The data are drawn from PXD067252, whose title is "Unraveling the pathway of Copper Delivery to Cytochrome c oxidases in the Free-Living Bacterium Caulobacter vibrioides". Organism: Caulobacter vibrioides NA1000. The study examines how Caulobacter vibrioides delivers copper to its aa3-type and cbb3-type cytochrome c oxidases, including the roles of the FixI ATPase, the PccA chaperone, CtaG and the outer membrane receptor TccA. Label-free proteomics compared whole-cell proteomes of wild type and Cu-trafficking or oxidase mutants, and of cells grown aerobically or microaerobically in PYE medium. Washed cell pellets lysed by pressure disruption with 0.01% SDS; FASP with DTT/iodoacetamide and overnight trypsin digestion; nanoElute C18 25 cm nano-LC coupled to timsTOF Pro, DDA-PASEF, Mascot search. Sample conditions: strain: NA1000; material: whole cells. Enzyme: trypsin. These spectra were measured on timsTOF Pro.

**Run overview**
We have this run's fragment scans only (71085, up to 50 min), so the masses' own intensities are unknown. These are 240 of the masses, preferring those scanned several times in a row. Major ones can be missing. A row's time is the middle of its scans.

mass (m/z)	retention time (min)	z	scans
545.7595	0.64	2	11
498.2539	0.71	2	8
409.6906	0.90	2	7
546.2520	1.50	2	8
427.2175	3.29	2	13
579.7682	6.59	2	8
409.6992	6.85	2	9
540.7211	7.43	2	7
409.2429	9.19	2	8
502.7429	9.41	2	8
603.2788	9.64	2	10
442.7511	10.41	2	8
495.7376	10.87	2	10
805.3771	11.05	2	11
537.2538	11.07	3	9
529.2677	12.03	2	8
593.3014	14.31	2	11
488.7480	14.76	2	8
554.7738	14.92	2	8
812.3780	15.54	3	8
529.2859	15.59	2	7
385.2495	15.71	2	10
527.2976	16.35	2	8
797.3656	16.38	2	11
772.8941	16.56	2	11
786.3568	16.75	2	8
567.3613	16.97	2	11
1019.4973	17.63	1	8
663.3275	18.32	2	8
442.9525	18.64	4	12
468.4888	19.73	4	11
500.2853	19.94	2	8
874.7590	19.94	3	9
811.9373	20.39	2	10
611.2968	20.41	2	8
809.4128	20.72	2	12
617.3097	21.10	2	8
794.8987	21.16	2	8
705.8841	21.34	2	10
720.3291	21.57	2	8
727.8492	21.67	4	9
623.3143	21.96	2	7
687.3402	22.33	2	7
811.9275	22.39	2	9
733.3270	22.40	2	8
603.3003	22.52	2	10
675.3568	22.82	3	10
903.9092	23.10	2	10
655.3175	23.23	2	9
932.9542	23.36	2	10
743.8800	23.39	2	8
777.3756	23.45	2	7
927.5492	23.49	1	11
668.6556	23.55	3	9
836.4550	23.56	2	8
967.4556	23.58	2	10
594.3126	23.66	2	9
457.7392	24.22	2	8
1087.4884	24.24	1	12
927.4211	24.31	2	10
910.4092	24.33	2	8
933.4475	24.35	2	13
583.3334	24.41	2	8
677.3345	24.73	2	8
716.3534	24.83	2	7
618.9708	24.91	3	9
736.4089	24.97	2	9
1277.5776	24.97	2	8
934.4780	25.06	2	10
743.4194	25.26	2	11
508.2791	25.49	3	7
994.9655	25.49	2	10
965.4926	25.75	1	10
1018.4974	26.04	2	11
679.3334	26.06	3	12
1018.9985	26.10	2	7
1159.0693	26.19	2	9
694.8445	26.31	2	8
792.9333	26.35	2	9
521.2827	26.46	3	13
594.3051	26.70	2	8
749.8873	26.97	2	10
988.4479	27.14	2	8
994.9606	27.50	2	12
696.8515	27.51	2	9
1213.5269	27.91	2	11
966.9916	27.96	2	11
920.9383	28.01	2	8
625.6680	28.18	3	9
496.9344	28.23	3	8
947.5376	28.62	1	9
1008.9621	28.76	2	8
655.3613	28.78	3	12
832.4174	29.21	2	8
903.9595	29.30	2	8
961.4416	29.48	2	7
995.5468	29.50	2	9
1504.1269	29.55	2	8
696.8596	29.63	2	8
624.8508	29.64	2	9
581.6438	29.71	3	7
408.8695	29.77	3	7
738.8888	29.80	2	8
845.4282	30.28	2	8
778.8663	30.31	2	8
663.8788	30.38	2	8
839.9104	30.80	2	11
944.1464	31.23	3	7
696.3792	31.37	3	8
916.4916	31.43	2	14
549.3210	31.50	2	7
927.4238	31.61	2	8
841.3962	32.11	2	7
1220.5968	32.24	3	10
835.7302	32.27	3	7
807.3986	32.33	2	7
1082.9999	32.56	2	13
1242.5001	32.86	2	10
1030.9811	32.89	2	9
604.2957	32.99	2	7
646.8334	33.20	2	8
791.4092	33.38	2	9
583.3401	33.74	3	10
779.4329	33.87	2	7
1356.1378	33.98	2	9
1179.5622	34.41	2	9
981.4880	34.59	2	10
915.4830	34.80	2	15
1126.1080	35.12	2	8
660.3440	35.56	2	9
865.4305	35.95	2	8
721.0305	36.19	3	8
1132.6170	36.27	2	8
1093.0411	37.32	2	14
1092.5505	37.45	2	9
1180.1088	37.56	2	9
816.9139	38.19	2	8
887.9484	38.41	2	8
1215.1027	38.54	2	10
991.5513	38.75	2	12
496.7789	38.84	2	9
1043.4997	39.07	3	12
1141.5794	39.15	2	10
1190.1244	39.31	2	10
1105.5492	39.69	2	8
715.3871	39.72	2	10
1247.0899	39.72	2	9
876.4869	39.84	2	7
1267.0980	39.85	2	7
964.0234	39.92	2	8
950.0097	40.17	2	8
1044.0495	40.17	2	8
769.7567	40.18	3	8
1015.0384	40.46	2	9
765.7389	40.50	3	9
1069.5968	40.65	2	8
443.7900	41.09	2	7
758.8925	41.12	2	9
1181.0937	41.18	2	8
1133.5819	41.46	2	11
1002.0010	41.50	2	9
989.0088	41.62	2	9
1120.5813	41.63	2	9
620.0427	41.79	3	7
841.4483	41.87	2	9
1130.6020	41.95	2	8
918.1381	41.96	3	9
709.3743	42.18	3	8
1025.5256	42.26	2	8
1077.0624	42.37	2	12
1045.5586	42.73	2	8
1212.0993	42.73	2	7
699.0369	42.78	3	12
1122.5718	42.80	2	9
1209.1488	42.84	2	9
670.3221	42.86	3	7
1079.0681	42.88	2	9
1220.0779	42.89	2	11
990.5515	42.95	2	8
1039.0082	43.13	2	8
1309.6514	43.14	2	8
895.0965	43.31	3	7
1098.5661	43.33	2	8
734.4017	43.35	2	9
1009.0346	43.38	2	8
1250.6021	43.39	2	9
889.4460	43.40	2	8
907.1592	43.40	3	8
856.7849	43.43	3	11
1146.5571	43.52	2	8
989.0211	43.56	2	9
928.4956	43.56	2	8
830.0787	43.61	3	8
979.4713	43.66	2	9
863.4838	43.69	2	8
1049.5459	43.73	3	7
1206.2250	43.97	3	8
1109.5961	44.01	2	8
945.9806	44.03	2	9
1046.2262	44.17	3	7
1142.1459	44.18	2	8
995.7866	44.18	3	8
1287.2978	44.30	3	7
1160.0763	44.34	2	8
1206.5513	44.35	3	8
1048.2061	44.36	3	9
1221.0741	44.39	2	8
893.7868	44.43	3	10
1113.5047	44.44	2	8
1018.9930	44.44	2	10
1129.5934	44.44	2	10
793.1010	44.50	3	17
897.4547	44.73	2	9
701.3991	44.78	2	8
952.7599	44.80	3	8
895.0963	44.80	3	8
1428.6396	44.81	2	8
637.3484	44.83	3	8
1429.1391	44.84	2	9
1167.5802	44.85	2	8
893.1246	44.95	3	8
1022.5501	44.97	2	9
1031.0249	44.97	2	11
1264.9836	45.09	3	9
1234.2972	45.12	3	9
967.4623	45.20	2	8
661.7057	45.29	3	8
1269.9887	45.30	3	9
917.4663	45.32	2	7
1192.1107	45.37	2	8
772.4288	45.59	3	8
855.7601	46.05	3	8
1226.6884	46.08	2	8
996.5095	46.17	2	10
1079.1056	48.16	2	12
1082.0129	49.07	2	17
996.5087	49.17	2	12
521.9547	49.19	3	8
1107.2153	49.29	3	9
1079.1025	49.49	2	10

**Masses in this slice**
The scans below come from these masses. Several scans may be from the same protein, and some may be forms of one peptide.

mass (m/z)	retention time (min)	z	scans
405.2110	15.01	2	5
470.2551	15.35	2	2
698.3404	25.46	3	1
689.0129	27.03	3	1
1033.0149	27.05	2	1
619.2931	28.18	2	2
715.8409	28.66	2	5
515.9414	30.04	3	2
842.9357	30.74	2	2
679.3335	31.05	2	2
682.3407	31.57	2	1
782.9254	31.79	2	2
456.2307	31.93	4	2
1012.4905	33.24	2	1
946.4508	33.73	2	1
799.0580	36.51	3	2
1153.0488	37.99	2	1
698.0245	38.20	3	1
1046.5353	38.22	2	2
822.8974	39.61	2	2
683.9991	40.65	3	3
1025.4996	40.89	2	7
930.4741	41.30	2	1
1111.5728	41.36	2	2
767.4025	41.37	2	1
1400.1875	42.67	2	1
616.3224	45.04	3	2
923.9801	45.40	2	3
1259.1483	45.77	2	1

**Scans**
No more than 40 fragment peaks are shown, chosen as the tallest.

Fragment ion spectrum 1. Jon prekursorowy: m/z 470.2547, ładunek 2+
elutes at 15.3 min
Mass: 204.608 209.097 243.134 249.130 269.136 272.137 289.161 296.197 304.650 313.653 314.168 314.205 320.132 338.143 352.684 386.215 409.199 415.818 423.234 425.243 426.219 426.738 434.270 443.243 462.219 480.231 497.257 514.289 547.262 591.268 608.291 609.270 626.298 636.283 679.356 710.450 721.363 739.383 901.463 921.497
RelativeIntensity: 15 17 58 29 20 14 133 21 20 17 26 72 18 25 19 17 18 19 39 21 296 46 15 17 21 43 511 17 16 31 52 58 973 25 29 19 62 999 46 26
Fragment annotation: 243.13 internal-IE, 249.13 y5++, 272.14 y3-NH3, 289.16 y3, 296.20 b3-H2O, 304.65 y6-H2O++, 313.65 y6++, 314.17 internal-IEA, 314.21 b3, 320.13 internal-EAH-H2O, 338.14 internal-EAH, 409.20 y4-NH3, 425.24 b4-H2O, 426.22 y4, 426.74 y8++, 443.24 b4, 480.23 y5-NH3, 497.26 y5, 514.29 b5, 608.29 y6-H2O, 609.27 y6-NH3, 626.30 y6, 721.36 y7-H2O, 739.38 y7
Proposed sequence: SIIEAHGGR (confidence 0.99)
From: Sensor protein FixL (fixL, A0A0H3C7U2)

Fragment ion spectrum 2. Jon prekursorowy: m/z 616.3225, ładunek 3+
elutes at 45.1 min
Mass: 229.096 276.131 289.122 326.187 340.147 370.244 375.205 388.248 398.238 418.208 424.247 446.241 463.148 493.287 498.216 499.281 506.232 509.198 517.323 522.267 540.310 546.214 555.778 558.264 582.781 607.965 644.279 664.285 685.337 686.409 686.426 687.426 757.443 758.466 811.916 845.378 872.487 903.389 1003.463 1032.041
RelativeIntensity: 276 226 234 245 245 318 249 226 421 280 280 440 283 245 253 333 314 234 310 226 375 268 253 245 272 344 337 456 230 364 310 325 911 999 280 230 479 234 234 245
Fragment annotation: 370.24 y4-H2O, 375.21 b3, 388.25 y4, 398.24 internal-AVQV, 446.24 b4, 493.29 y10++, 499.28 y5-NH3, 686.43 y7, 757.44 y8, 845.38 b8-NH3, 872.49 y9
Proposed sequence: VQFATDAELDAAVQVAAK (confidence 0.90)
From: methylmalonate-semialdehyde dehydrogenase (CoA acylating) (CCNA_02357, A0A0H3CA89)

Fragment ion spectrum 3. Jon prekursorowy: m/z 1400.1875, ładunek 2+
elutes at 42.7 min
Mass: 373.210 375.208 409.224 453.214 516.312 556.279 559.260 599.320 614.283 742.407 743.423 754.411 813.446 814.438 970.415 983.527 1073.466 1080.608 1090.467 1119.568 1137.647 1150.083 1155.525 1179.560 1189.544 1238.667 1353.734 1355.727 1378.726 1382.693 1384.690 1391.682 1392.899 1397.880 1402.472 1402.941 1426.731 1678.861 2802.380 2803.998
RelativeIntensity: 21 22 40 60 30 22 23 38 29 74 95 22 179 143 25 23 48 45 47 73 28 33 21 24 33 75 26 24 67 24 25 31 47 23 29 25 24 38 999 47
Fragment annotation: 373.21 b4, 516.31 y4, 742.41 y6, 813.45 y7, 1080.61 y10, 1090.47 b10, 1137.65 y11, 1189.54 b11, 1238.67 y12, 1391.68 parent-NH3++
Proposed sequence: TGLTEEGWSEVSVADTGPGIAPEVLER (confidence 0.90)
From: Sensor protein FixL (fixL, A0A0H3C7U2)

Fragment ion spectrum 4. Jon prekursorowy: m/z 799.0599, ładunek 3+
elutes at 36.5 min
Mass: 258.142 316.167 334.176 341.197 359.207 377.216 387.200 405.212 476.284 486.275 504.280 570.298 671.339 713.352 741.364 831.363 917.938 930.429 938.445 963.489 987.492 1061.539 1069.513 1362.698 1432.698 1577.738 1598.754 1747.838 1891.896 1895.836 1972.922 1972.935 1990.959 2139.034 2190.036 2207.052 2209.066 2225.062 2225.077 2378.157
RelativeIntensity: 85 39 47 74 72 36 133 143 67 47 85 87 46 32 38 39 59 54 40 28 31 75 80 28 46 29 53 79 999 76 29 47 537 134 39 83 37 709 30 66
Fragment annotation: 258.14 b3, 316.17 internal-VSF-H2O, 334.18 internal-VSF, 341.20 y3, 377.22 a4, 387.20 b4-H2O, 405.21 b4, 476.28 a5, 486.28 b5-H2O, 504.28 b5, 570.30 y6, 671.34 y7, 713.35 y20+++, 917.94 y17++, 963.49 b10, 1061.54 y10, 1069.51 y20++, 1432.70 y13, 1747.84 y16, 1891.90 y18, 1972.94 y19-H2O, 1990.96 y19, 2207.05 y21-H2O, 2225.06 y21
Proposed sequence: AVSFVGSSDIAHYVYQTGTAHGK (confidence 0.99)
From: methylmalonate-semialdehyde dehydrogenase (CoA acylating) (CCNA_02357, A0A0H3CA89)

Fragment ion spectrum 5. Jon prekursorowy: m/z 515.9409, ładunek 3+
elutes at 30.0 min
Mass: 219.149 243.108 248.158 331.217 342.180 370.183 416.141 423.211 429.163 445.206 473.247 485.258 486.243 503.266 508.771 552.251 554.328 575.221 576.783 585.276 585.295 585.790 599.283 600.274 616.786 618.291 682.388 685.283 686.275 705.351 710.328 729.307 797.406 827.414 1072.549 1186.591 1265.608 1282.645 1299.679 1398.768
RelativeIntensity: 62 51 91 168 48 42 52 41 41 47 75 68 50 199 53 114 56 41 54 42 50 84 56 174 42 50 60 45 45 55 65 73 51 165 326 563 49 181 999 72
Fragment annotation: none made
Proposed sequence: no reliable match

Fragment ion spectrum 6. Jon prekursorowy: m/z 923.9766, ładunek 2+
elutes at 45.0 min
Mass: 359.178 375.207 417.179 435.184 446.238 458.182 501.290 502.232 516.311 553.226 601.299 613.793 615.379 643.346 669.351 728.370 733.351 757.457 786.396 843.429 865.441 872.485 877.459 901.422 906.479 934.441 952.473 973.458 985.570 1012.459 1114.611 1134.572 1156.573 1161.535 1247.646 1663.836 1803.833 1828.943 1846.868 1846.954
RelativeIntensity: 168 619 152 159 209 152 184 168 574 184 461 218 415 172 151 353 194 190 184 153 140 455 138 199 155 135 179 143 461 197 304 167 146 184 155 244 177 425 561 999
The same neutral mass as scan 2, at another charge and at about the same time. The peaks in common include that scan's b3, b4, y8 and y9.
Fragment annotation: 375.21 b3, 435.18 internal-FATD, 446.24 b4, 516.31 y5, 615.38 y6, 728.37 y15-NH3++, 733.35 b7, 757.46 y8, 865.44 y17-H2O++, 872.49 y9, 985.57 y10, 1114.61 y11, 1161.54 b11, 1846.95 parent
Proposed sequence: VQFATDAELDAAVQVAAK (confidence 0.99)
From: methylmalonate-semialdehyde dehydrogenase (CoA acylating) (CCNA_02357, A0A0H3CA89)
Likely co-fragmented peptide: ALMGEVIEQALNETTTK (2+), giving 502.23 b5, 601.30 b6, 843.43 b8, 877.46 y8, 1247.65 y11

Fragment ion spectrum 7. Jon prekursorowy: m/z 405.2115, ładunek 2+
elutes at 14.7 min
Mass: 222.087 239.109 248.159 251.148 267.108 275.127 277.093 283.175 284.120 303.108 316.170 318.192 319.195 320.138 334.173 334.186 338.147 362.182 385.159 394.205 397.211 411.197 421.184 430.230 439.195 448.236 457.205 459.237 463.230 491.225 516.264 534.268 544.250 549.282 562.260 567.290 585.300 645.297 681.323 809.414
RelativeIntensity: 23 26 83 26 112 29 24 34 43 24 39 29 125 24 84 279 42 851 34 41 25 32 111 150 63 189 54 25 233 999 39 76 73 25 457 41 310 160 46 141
Fragment annotation: 248.16 y2, 251.15 internal-LH, 267.11 internal-HE, 319.20 y3, 334.19 a3, 338.15 internal-HEA, 362.18 b3, 430.23 y4-H2O, 439.20 internal-HEAT, 448.24 y4, 463.23 a4, 491.23 b4, 534.27 a5, 544.25 b5-H2O, 562.26 b5, 567.29 y5-H2O, 585.30 y5, 645.30 b6-H2O, 809.41 parent
Proposed sequence: (pyro)-QLHEATK (confidence 0.99)
From: Conserved cell surface protein (CCNA_00282, A0A0H3C471)

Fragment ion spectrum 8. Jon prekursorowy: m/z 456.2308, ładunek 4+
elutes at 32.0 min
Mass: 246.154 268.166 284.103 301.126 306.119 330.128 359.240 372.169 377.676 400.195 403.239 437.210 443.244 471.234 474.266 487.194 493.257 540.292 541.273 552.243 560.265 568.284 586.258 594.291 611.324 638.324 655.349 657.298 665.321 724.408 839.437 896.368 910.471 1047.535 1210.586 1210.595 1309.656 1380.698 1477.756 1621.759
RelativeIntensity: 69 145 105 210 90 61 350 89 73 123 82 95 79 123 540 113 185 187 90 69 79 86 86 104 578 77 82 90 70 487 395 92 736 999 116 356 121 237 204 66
Fragment annotation: 246.15 y2, 268.17 internal-PAV, 301.13 internal-YH, 359.24 y3, 372.17 internal-YHA, 400.20 internal-VYH, 471.23 internal-AVYH, 474.27 y4, 487.19 internal-YHAD, 493.26 y13+++, 568.28 internal-PAVYH, 594.29 y5-NH3, 611.32 y5, 724.41 y6, 839.44 y7, 910.47 y8, 1047.54 y9, 1210.60 y10, 1309.66 y11, 1380.70 y12, 1477.76 y13
Proposed sequence: IAC(cam)PAVYHADLHDLAR (confidence 0.99)
From: Ornithine carbamoyltransferase (argF, Q9A653)

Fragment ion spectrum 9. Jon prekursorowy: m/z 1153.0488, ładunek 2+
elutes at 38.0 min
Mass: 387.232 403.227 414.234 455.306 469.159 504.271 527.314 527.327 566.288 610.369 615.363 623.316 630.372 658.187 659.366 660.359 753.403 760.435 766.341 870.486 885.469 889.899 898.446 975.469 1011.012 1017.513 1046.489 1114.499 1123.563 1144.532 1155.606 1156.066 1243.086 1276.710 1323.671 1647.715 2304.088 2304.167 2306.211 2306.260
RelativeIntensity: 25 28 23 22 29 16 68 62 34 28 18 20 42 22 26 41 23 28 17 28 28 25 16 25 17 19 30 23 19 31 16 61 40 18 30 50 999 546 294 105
Fragment annotation: 403.23 y3, 414.23 b4, 527.31 b5, 566.29 y4, 623.32 y5, 889.90 y15++, 1046.49 y18++, 1144.53 parent-NH3++, 1647.72 y14
Proposed sequence: NVSLLMPEPYQSAHDGYLDR (confidence 0.90)
From: Sensor protein FixL (fixL, A0A0H3C7U2)

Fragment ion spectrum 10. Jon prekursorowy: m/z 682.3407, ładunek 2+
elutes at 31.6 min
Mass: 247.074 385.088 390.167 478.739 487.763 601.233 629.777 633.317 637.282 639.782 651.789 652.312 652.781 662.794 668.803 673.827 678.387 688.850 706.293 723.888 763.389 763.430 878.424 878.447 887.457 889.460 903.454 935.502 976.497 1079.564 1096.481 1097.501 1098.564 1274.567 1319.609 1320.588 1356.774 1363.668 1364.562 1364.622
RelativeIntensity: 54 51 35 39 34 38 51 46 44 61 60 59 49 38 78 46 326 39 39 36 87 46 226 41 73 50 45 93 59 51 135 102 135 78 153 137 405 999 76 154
Fragment annotation: 601.23 b5, 673.83 parent-NH3++, 935.50 y9, 1098.56 y10, 1363.67 parent
Proposed sequence: HQYGN(deam)GVAIFTR (confidence 0.60)
From: methylmalonate-semialdehyde dehydrogenase (CoA acylating) (CCNA_02357, A0A0H3CA89), if the peptide is right

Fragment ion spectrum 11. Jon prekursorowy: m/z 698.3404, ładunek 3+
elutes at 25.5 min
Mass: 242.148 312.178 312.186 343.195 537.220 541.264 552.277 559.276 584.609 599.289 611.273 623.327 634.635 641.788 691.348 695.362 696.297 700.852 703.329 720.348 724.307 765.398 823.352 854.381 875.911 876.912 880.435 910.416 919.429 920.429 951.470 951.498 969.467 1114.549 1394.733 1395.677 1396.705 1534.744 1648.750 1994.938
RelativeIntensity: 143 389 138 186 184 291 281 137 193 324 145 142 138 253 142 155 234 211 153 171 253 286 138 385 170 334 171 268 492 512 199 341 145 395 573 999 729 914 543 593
Fragment annotation: 312.18 y2, 343.20 b4, 541.26 b6-H2O, 559.28 b6, 599.29 y5, 875.91 y16++, 910.42 y17-H2O++, 919.43 y17++, 951.50 y9, 1114.55 y10, 1395.68 b14, 1534.74 y14
Proposed sequence: VGVSTDPDAHYGPVVSAQ(deam)HR (confidence 0.90)
From: methylmalonate-semialdehyde dehydrogenase (CoA acylating) (CCNA_02357, A0A0H3CA89)

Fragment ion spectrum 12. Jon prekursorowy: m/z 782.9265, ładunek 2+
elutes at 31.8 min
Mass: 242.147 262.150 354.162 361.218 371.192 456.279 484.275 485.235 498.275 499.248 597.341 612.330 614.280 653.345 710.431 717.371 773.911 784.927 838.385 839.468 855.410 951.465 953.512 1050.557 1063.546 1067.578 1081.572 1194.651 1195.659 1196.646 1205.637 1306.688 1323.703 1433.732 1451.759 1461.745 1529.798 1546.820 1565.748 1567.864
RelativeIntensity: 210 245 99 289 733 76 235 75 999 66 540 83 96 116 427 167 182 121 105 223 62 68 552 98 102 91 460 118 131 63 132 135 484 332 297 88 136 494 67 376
Fragment annotation: 242.15 b2, 262.15 y2, 354.16 b3-NH3, 361.22 y3, 371.19 b3, 456.28 a4, 484.28 b4, 485.24 internal-ELQN, 498.28 y4, 499.25 internal-QELQ, 597.34 y5, 612.33 b5, 653.35 y11-H2O++, 710.43 y6, 717.37 y12-H2O++, 773.91 parent-H2O++, 838.39 b7-NH3, 839.47 y7, 855.41 b7, 951.47 b8-NH3, 953.51 y8, 1050.56 b9-NH3, 1063.55 y9-H2O, 1067.58 b9, 1081.57 y9, 1194.65 y10, 1195.66 y10 isotope, 1306.69 y11-NH3, 1323.70 y11, 1433.73 y12-H2O, 1451.76 y12
Proposed sequence: LQELQNELVHVSR (confidence 0.99)
From: Sensor protein FixL (fixL, A0A0H3C7U2)

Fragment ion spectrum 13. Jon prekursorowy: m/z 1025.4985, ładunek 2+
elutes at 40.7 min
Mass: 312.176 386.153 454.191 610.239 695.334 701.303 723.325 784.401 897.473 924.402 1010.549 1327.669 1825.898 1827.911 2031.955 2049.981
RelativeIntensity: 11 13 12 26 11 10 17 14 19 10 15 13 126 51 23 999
Fragment annotation: 312.18 y2, 454.19 b8-H2O++, 610.24 b5, 723.33 b6, 784.40 y6, 897.47 y7, 1010.55 y8, 1327.67 y11, 1825.90 y15, 2049.98 parent
Proposed sequence: SHPC(cam)QIMADILTIEEHR (confidence 0.90)
From: Ornithine carbamoyltransferase (argF, Q9A653)

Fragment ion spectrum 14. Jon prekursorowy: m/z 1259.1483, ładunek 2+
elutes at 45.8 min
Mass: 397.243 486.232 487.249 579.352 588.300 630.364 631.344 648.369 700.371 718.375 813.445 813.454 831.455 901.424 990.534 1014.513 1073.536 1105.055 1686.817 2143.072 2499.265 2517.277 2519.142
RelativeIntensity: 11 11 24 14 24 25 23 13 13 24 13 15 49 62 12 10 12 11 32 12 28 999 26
Fragment annotation: 397.24 b4, 487.25 y4, 588.30 y5, 631.34 b6, 700.37 b7-H2O, 718.38 b7, 813.45 b8-H2O, 831.46 b8, 901.42 y8, 1014.51 y9, 1686.82 y15, 2517.28 parent
Proposed sequence: PVLSSFSLPAFIEDIPTDTPENK (confidence 0.90)
From: Uncharacterized protein (CCNA_00594, A0A0H3C660)

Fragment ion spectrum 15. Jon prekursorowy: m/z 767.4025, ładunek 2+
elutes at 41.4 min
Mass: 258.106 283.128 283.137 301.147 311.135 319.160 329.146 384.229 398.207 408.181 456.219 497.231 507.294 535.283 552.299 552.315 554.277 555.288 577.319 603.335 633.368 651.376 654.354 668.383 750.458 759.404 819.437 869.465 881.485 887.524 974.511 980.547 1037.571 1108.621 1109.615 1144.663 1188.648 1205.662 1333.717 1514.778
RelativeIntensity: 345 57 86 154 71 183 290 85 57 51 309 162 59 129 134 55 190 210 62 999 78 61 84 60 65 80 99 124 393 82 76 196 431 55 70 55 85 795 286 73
Fragment annotation: 258.11 b3, 301.15 y3-H2O, 311.14 b4-H2O, 319.16 y3, 329.15 b4, 408.18 b5-H2O, 456.22 y4, 497.23 b6, 552.32 internal-PAGVLN, 555.29 y5, 603.34 y12++, 654.35 y6, 881.49 y8, 980.55 y9, 1037.57 y10, 1108.62 y11, 1109.62 y11 isotope, 1188.65 y12-NH3, 1205.66 y12, 1333.72 y14
Proposed sequence: EAGAPAGVLNVVHGDK (confidence 0.99)
From: methylmalonate-semialdehyde dehydrogenase (CoA acylating) (CCNA_02357, A0A0H3CA89)

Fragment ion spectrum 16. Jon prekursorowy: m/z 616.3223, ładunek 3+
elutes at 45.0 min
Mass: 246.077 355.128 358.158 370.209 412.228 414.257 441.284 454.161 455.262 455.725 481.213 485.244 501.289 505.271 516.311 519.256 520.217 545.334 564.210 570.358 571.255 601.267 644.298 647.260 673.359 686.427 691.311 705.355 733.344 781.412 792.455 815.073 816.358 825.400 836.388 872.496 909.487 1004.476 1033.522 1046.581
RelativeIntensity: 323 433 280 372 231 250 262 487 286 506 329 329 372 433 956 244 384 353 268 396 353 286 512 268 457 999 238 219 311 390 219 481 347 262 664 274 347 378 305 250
The same neutral mass as scan 6, in a different charge state and at about the same time. Shared peaks include scan 6's b7, y5 and y9.
Fragment annotation: 370.21 internal-AAVQ, 516.31 y5, 644.30 b6-H2O, 686.43 y7, 705.36 a7, 733.34 b7, 872.50 y9
Proposed sequence: VQFATDAELDAAVQVAAK (confidence 0.60)
From: methylmalonate-semialdehyde dehydrogenase (CoA acylating) (CCNA_02357, A0A0H3CA89), if the peptide is right

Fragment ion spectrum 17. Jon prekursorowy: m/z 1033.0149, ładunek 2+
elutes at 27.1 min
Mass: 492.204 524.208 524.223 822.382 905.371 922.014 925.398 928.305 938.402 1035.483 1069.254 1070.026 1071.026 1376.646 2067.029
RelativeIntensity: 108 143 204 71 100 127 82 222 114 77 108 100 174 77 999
Fragment annotation: 524.21 b5, 822.38 b8, 1376.65 b13
Proposed sequence: DAAHEIANDPDVKEAGTAIK (confidence 0.60)
From: Conserved cell surface protein (CCNA_00282, A0A0H3C471), if the peptide is right

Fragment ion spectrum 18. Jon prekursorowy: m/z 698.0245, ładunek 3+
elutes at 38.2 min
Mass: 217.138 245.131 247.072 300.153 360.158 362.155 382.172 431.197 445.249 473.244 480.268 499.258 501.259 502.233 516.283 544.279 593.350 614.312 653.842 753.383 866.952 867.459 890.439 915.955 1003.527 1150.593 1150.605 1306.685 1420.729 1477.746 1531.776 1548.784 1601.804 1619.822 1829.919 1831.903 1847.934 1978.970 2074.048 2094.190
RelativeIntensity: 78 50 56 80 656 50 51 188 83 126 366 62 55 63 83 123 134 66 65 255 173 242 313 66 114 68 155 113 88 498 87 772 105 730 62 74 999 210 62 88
Fragment annotation: 217.14 a2, 245.13 b2, 300.15 internal-DLA, 360.16 b3, 431.20 internal-MDLA, 445.25 a4, 473.24 b4, 480.27 y4, 516.28 a5, 544.28 b5, 593.35 y5, 653.84 y11++, 753.38 y6, 866.95 y16++, 867.46 y16++ isotope, 890.44 y7, 915.96 y17-NH3++, 1003.53 y8, 1150.59 y9, 1306.69 y11, 1420.73 y12, 1477.75 y13, 1548.78 y14, 1619.82 y15, 1829.92 y17-H2O, 1847.93 y17, 1978.97 y18
Proposed sequence: LMDLAAGNGVFLHC(cam)LPAHR (confidence 0.99)
From: Ornithine carbamoyltransferase (argF, Q9A653)

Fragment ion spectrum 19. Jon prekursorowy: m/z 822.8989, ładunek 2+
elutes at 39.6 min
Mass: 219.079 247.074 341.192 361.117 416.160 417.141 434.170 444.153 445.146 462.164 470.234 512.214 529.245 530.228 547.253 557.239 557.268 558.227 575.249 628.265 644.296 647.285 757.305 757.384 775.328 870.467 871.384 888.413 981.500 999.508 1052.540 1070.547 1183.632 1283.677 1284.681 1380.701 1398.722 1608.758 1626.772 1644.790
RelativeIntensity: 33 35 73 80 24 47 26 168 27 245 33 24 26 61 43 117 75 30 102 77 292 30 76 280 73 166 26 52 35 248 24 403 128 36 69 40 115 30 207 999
Fragment annotation: 219.08 a2, 247.07 b2, 341.19 y3, 361.12 b3, 434.17 a4, 444.15 b4-H2O, 462.16 b4, 470.23 y4, 547.25 a5, 557.24 b5-H2O, 557.27 y5, 558.23 b5-NH3, 575.25 b5, 644.30 y6, 757.38 y7, 775.33 b7, 870.47 y8, 871.38 b8-NH3, 888.41 b8, 981.50 y9-H2O, 999.51 y9, 1052.54 y10-H2O, 1070.55 y10, 1183.63 y11, 1284.68 y12, 1380.70 y13-H2O, 1398.72 y13, 1644.79 parent
Proposed sequence: DMNTLAEILSSEHGK (confidence 0.99)
From: methylmalonate-semialdehyde dehydrogenase (CoA acylating) (CCNA_02357, A0A0H3CA89)

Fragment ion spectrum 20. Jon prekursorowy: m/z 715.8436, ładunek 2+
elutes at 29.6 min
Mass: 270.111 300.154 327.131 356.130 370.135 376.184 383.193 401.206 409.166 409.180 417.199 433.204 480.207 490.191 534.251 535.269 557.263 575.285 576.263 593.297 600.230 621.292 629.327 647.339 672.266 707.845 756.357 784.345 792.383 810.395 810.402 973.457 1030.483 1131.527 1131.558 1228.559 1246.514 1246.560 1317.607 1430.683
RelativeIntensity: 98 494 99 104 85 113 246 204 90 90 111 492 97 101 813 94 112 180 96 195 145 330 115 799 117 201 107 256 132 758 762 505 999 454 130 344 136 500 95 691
Fragment annotation: 300.15 b3, 376.18 y4, 383.19 b4-H2O, 401.21 b4, 433.20 y5, 534.25 y6, 557.26 y11-H2O++, 593.30 a6, 621.29 b6, 629.33 y7-H2O, 647.34 y7, 756.36 a7, 784.35 b7, 792.38 y8-H2O, 810.40 y8, 973.46 y9, 1030.48 y10, 1131.53 y11, 1228.56 y12-H2O, 1246.56 y12, 1317.61 y13, 1430.68 parent
Proposed sequence: LADTGYYLTGDGGK (confidence 0.99)
From: Uncharacterized protein (CCNA_00594, A0A0H3C660)

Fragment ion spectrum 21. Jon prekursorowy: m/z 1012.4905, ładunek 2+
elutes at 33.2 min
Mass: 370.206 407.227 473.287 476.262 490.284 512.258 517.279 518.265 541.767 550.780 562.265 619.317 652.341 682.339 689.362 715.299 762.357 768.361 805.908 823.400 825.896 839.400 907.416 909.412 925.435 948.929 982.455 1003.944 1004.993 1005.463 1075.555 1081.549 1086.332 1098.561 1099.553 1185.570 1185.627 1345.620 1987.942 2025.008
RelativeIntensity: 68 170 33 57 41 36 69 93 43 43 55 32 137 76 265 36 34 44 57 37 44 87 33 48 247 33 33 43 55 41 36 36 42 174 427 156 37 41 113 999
Fragment annotation: 407.23 y3, 518.27 b4, 689.36 y6, 768.36 b6, 839.40 b7, 909.41 b8-NH3, 1005.46 b9-H2O, 1081.55 y10-NH3, 1098.56 y10, 1185.57 y11
Proposed sequence: LQ(deam)QFYSASPPNTPANPYK (confidence 0.25); alternatively LQQ(deam)FYSASPPNTPANPYK (confidence 0.20); alternatively LQQFYSASPPN(deam)TPANPYK (confidence 0.20)
The site of the modification is ambiguous.
From: Uncharacterized protein (CCNA_00594, A0A0H3C660), if the peptide is right

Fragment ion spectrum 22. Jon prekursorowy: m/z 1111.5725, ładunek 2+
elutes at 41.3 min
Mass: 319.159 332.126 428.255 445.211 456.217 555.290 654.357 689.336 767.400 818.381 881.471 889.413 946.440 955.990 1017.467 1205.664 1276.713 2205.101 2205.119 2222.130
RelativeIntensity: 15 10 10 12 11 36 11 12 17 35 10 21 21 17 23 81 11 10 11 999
Relative to scan 15, this peptide measures about 688.34 Da heavier. Recurring here: that scan's y3, y4, y5, y6, y8 and y12. Moved by the same mass: scan 15's b3 to 946.44 (b9 here), b4 to 1017.47 (b10 here).
Fragment annotation: 319.16 y3, 332.13 internal-MEA, 445.21 internal-AELM, 456.22 y4, 555.29 y5, 654.36 y6, 689.34 b6, 767.40 y16++, 818.38 b7, 881.47 y8, 889.41 b8, 946.44 b9, 1017.47 b10, 1205.66 y12, 1276.71 y13, 2222.13 parent
Proposed sequence: LAELMMEAGAPAGVLNVVHGDK (confidence 0.90)
From: methylmalonate-semialdehyde dehydrogenase (CoA acylating) (CCNA_02357, A0A0H3CA89)

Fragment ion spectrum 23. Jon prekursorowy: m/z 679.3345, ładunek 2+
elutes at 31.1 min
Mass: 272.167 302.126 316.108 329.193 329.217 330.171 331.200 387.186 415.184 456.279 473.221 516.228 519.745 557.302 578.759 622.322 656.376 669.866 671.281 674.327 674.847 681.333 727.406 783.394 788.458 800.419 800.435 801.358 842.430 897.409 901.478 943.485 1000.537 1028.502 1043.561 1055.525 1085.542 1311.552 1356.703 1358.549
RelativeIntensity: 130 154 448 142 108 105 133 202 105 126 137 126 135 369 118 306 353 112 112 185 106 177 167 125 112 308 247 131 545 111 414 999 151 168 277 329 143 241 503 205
Fragment annotation: 272.17 y2, 316.11 b3, 329.19 y3, 387.19 a4, 415.18 b4, 516.23 b5, 557.30 y5, 656.38 y6, 727.41 y7, 801.36 b8, 842.43 y8, 943.49 y9
Proposed sequence: GEEVTDAVLDGPR (confidence 0.99)
From: Ornithine carbamoyltransferase (argF, Q9A653)

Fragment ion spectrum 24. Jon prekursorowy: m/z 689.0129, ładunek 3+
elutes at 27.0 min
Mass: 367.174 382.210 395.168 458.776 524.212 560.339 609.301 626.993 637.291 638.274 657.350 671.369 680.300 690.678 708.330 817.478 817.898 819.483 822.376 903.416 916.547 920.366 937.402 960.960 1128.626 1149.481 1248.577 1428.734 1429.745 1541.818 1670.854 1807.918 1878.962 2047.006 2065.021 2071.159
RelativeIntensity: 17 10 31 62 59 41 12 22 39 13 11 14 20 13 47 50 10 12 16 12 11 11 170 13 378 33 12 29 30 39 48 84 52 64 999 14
Fragment annotation: 367.17 a4, 395.17 b4, 458.78 y9++, 524.21 b5, 560.34 y6, 609.30 a6, 626.99 y18+++, 637.29 b6, 671.37 y7-H2O, 708.33 b7, 817.48 y8, 822.38 b8, 903.42 b18++, 916.55 y9, 937.40 b9, 1128.63 y11, 1149.48 b11, 1428.73 y14, 1429.75 y14 isotope, 1541.82 y15, 1670.85 y16, 1807.92 y17, 1878.96 y18, 2065.02 parent
Proposed sequence: DAAHEIANDPDVKEAGTAIK (confidence 0.99)
From: Conserved cell surface protein (CCNA_00282, A0A0H3C471)

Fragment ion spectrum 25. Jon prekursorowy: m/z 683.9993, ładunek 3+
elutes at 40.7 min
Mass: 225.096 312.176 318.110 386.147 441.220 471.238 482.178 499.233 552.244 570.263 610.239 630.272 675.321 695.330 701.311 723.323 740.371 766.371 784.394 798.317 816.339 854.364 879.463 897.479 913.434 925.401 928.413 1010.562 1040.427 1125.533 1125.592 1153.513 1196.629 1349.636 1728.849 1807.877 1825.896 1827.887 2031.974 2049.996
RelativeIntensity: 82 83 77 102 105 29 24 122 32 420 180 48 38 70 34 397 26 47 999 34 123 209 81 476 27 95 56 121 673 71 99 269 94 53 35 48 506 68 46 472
The same neutral mass as scan 13, at another charge and at about the same time. Shared peaks include scan 13's b5, b6, y2, y6, y7, y8 and y15.
Fragment annotation: 225.10 b2, 312.18 y2, 318.11 internal-MAD, 386.15 internal-PC(cam)Q, 441.22 y3, 482.18 b4, 499.23 internal-PC(cam)QI, 570.26 y4, 610.24 b5, 630.27 internal-PC(cam)QIM, 675.32 b12-H2O++, 695.33 a6, 701.31 internal-PC(cam)QIMA, 723.32 b6, 784.39 y6, 854.36 b7, 879.46 y7-H2O, 897.48 y7, 925.40 b8, 1010.56 y8, 1040.43 b9, 1125.59 y9, 1153.51 b10, 1196.63 y10, 1349.64 b12-H2O, 1728.85 y14, 1807.88 y15-H2O, 1825.90 y15
Proposed sequence: SHPC(cam)QIMADILTIEEHR (confidence 0.99)
From: Ornithine carbamoyltransferase (argF, Q9A653)

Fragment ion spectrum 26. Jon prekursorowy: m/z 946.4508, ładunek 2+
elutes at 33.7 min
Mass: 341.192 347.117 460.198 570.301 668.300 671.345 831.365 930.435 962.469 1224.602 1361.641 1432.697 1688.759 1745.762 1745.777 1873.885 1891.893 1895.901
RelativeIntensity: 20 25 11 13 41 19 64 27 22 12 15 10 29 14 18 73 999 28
Relative to scan 4, the neutral mass is about 503.27 Da lighter. The peaks in common include scan 4's y3, y6, y7 and y13.
Fragment annotation: 341.19 y3, 347.12 b4, 460.20 b5, 570.30 y6, 668.30 b7, 671.35 y7, 831.37 b8, 930.44 b9, 962.47 y9, 1224.60 y11, 1361.64 y12, 1432.70 y13, 1688.76 b16, 1745.78 b17, 1891.89 parent
Proposed sequence: GSSDIAHYVYQTGTAHGK (confidence 0.99)
From: methylmalonate-semialdehyde dehydrogenase (CoA acylating) (CCNA_02357, A0A0H3CA89)

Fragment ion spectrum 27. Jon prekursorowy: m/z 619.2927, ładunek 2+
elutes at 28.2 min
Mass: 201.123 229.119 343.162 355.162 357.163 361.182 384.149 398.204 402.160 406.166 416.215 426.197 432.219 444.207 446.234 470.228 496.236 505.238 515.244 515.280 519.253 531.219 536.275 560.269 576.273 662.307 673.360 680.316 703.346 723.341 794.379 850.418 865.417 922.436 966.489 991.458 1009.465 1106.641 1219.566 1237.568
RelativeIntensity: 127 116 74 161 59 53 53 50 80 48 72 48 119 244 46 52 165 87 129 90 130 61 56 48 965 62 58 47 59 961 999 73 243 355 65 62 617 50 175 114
Fragment annotation: 201.12 a2, 229.12 b2, 355.16 b4-H2O, 361.18 y3, 416.22 a5, 426.20 b5-H2O, 432.22 y4, 444.21 b5, 496.24 y11-H2O++, 505.24 y11++, 515.24 b6, 519.25 y5, 576.27 y6, 662.31 b7, 723.34 y7, 794.38 y8, 865.42 y9, 922.44 y10, 991.46 y11-H2O, 1009.47 y11
Proposed sequence: DLSGAAFGSAGER (confidence 0.99)
From: methylmalonate-semialdehyde dehydrogenase (CoA acylating) (CCNA_02357, A0A0H3CA89)

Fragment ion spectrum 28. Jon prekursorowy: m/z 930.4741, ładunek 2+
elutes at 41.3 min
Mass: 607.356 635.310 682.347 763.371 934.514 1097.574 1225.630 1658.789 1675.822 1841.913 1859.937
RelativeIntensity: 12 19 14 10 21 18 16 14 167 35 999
Fragment annotation: 607.36 y5, 635.31 b6, 763.37 b7, 934.51 y9, 1097.57 y10, 1225.63 y11, 1658.79 y15-NH3, 1675.82 y15, 1859.94 parent
Proposed sequence: ALPSEHQYGNGVAIFTR (confidence 0.90)
From: methylmalonate-semialdehyde dehydrogenase (CoA acylating) (CCNA_02357, A0A0H3CA89)

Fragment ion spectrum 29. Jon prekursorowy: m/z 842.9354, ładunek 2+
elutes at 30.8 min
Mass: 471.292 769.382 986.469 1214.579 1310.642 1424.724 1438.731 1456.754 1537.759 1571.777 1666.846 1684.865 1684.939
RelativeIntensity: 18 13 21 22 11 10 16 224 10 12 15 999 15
Fragment annotation: 471.29 y4, 769.38 b7, 1214.58 b11, 1424.72 b13, 1438.73 y13-H2O, 1456.75 y13, 1571.78 y14, 1684.87 parent
Proposed sequence: IDPETGRPAYNPLNK (confidence 0.90)
From: Uncharacterized protein (CCNA_00594, A0A0H3C660)

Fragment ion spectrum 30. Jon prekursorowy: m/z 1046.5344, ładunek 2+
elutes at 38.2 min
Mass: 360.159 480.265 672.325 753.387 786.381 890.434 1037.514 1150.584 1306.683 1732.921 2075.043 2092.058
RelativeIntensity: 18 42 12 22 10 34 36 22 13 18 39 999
Same neutral mass as scan 18, in a different charge state and at about the same time. Recurring here: scan 18's b3, y4, y6, y7, y9 and y11.
Fragment annotation: 360.16 b3, 480.27 y4, 753.39 y6, 786.38 b8, 890.43 y7, 1037.51 parent-H2O++, 1150.58 y9, 1306.68 y11, 1732.92 y16, 2092.06 parent
Proposed sequence: LMDLAAGNGVFLHC(cam)LPAHR (confidence 0.90)
From: Ornithine carbamoyltransferase (argF, Q9A653)

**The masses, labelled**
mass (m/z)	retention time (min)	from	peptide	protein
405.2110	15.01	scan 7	(pyro)-QLHEATK	Conserved cell surface protein (A0A0H3C471)
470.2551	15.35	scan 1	SIIEAHGGR	fixL
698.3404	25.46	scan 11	VGVSTDPDAHYGPVVSAQ(deam)HR	methylmalonate-semialdehyde dehydrogenase (CoA acylating) (A0A0H3CA89)
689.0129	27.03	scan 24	DAAHEIANDPDVKEAGTAIK	Conserved cell surface protein (A0A0H3C471)
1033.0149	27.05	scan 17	DAAHEIANDPDVKEAGTAIK (uncertain)	Conserved cell surface protein (A0A0H3C471), if the peptide is right
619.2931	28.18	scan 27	DLSGAAFGSAGER	methylmalonate-semialdehyde dehydrogenase (CoA acylating) (A0A0H3CA89)
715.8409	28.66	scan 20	LADTGYYLTGDGGK	Uncharacterized protein (A0A0H3C660)
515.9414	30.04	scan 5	unlabelled	-
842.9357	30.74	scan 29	IDPETGRPAYNPLNK	Uncharacterized protein (A0A0H3C660)
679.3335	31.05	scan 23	GEEVTDAVLDGPR	argF
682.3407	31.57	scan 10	HQYGN(deam)GVAIFTR (uncertain)	methylmalonate-semialdehyde dehydrogenase (CoA acylating) (A0A0H3CA89), if the peptide is right
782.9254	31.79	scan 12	LQELQNELVHVSR	fixL
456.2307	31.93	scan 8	IAC(cam)PAVYHADLHDLAR	argF
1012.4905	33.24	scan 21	LQ(deam)QFYSASPPNTPANPYK (only a guess)	Uncharacterized protein (A0A0H3C660), if the peptide is right
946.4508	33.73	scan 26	GSSDIAHYVYQTGTAHGK	methylmalonate-semialdehyde dehydrogenase (CoA acylating) (A0A0H3CA89)
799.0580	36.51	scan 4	AVSFVGSSDIAHYVYQTGTAHGK	methylmalonate-semialdehyde dehydrogenase (CoA acylating) (A0A0H3CA89)
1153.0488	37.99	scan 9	NVSLLMPEPYQSAHDGYLDR	fixL
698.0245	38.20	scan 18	LMDLAAGNGVFLHC(cam)LPAHR	argF
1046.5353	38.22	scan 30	LMDLAAGNGVFLHC(cam)LPAHR	argF
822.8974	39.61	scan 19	DMNTLAEILSSEHGK	methylmalonate-semialdehyde dehydrogenase (CoA acylating) (A0A0H3CA89)
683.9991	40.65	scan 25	SHPC(cam)QIMADILTIEEHR	argF
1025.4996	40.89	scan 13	SHPC(cam)QIMADILTIEEHR	argF
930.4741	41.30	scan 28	ALPSEHQYGNGVAIFTR	methylmalonate-semialdehyde dehydrogenase (CoA acylating) (A0A0H3CA89)
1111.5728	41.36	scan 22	LAELMMEAGAPAGVLNVVHGDK	methylmalonate-semialdehyde dehydrogenase (CoA acylating) (A0A0H3CA89)
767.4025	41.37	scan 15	EAGAPAGVLNVVHGDK	methylmalonate-semialdehyde dehydrogenase (CoA acylating) (A0A0H3CA89)
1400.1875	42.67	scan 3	TGLTEEGWSEVSVADTGPGIAPEVLER	fixL
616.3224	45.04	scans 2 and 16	VQFATDAELDAAVQVAAK	methylmalonate-semialdehyde dehydrogenase (CoA acylating) (A0A0H3CA89)
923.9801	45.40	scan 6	VQFATDAELDAAVQVAAK	methylmalonate-semialdehyde dehydrogenase (CoA acylating) (A0A0H3CA89)
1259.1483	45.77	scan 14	PVLSSFSLPAFIEDIPTDTPENK	Uncharacterized protein (A0A0H3C660)

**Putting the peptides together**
- Scans 1, 3, 9 and 12: 4 peptides of Sensor protein FixL (fixL, A0A0H3C7U2). These scans cover residues 167-186, 245-257, 407-433 and 455-463 of its 495 residues.
- Scans 2, 4, 6, 11, 15, 19, 22, 26, 27 and 28: 9 peptides of methylmalonate-semialdehyde dehydrogenase (CoA acylating) (CCNA_02357, A0A0H3CA89). These scans cover residues 35-52, 79-93, 185-206, 220-242, 268-280, 311-330 and 402-418 of its 498 residues. Scans 10 and 16 may belong here too.
- Scans 7 and 24: 2 peptides of Conserved cell surface protein (CCNA_00282, A0A0H3C471). These scans cover residues 43-62 and 104-110 of its 110 residues. Scan 17 may belong here too.
- Scans 8, 13, 18, 23, 25 and 30: 4 peptides of Ornithine carbamoyltransferase (argF, Q9A653). These scans cover residues 136-152, 186-201 and 254-285 of its 311 residues.
- Scans 14, 20 and 29: 3 peptides of Uncharacterized protein (CCNA_00594, A0A0H3C660). These scans cover residues 2-24, 105-118 and 225-239 of its 606 residues. Scan 21 may belong here too.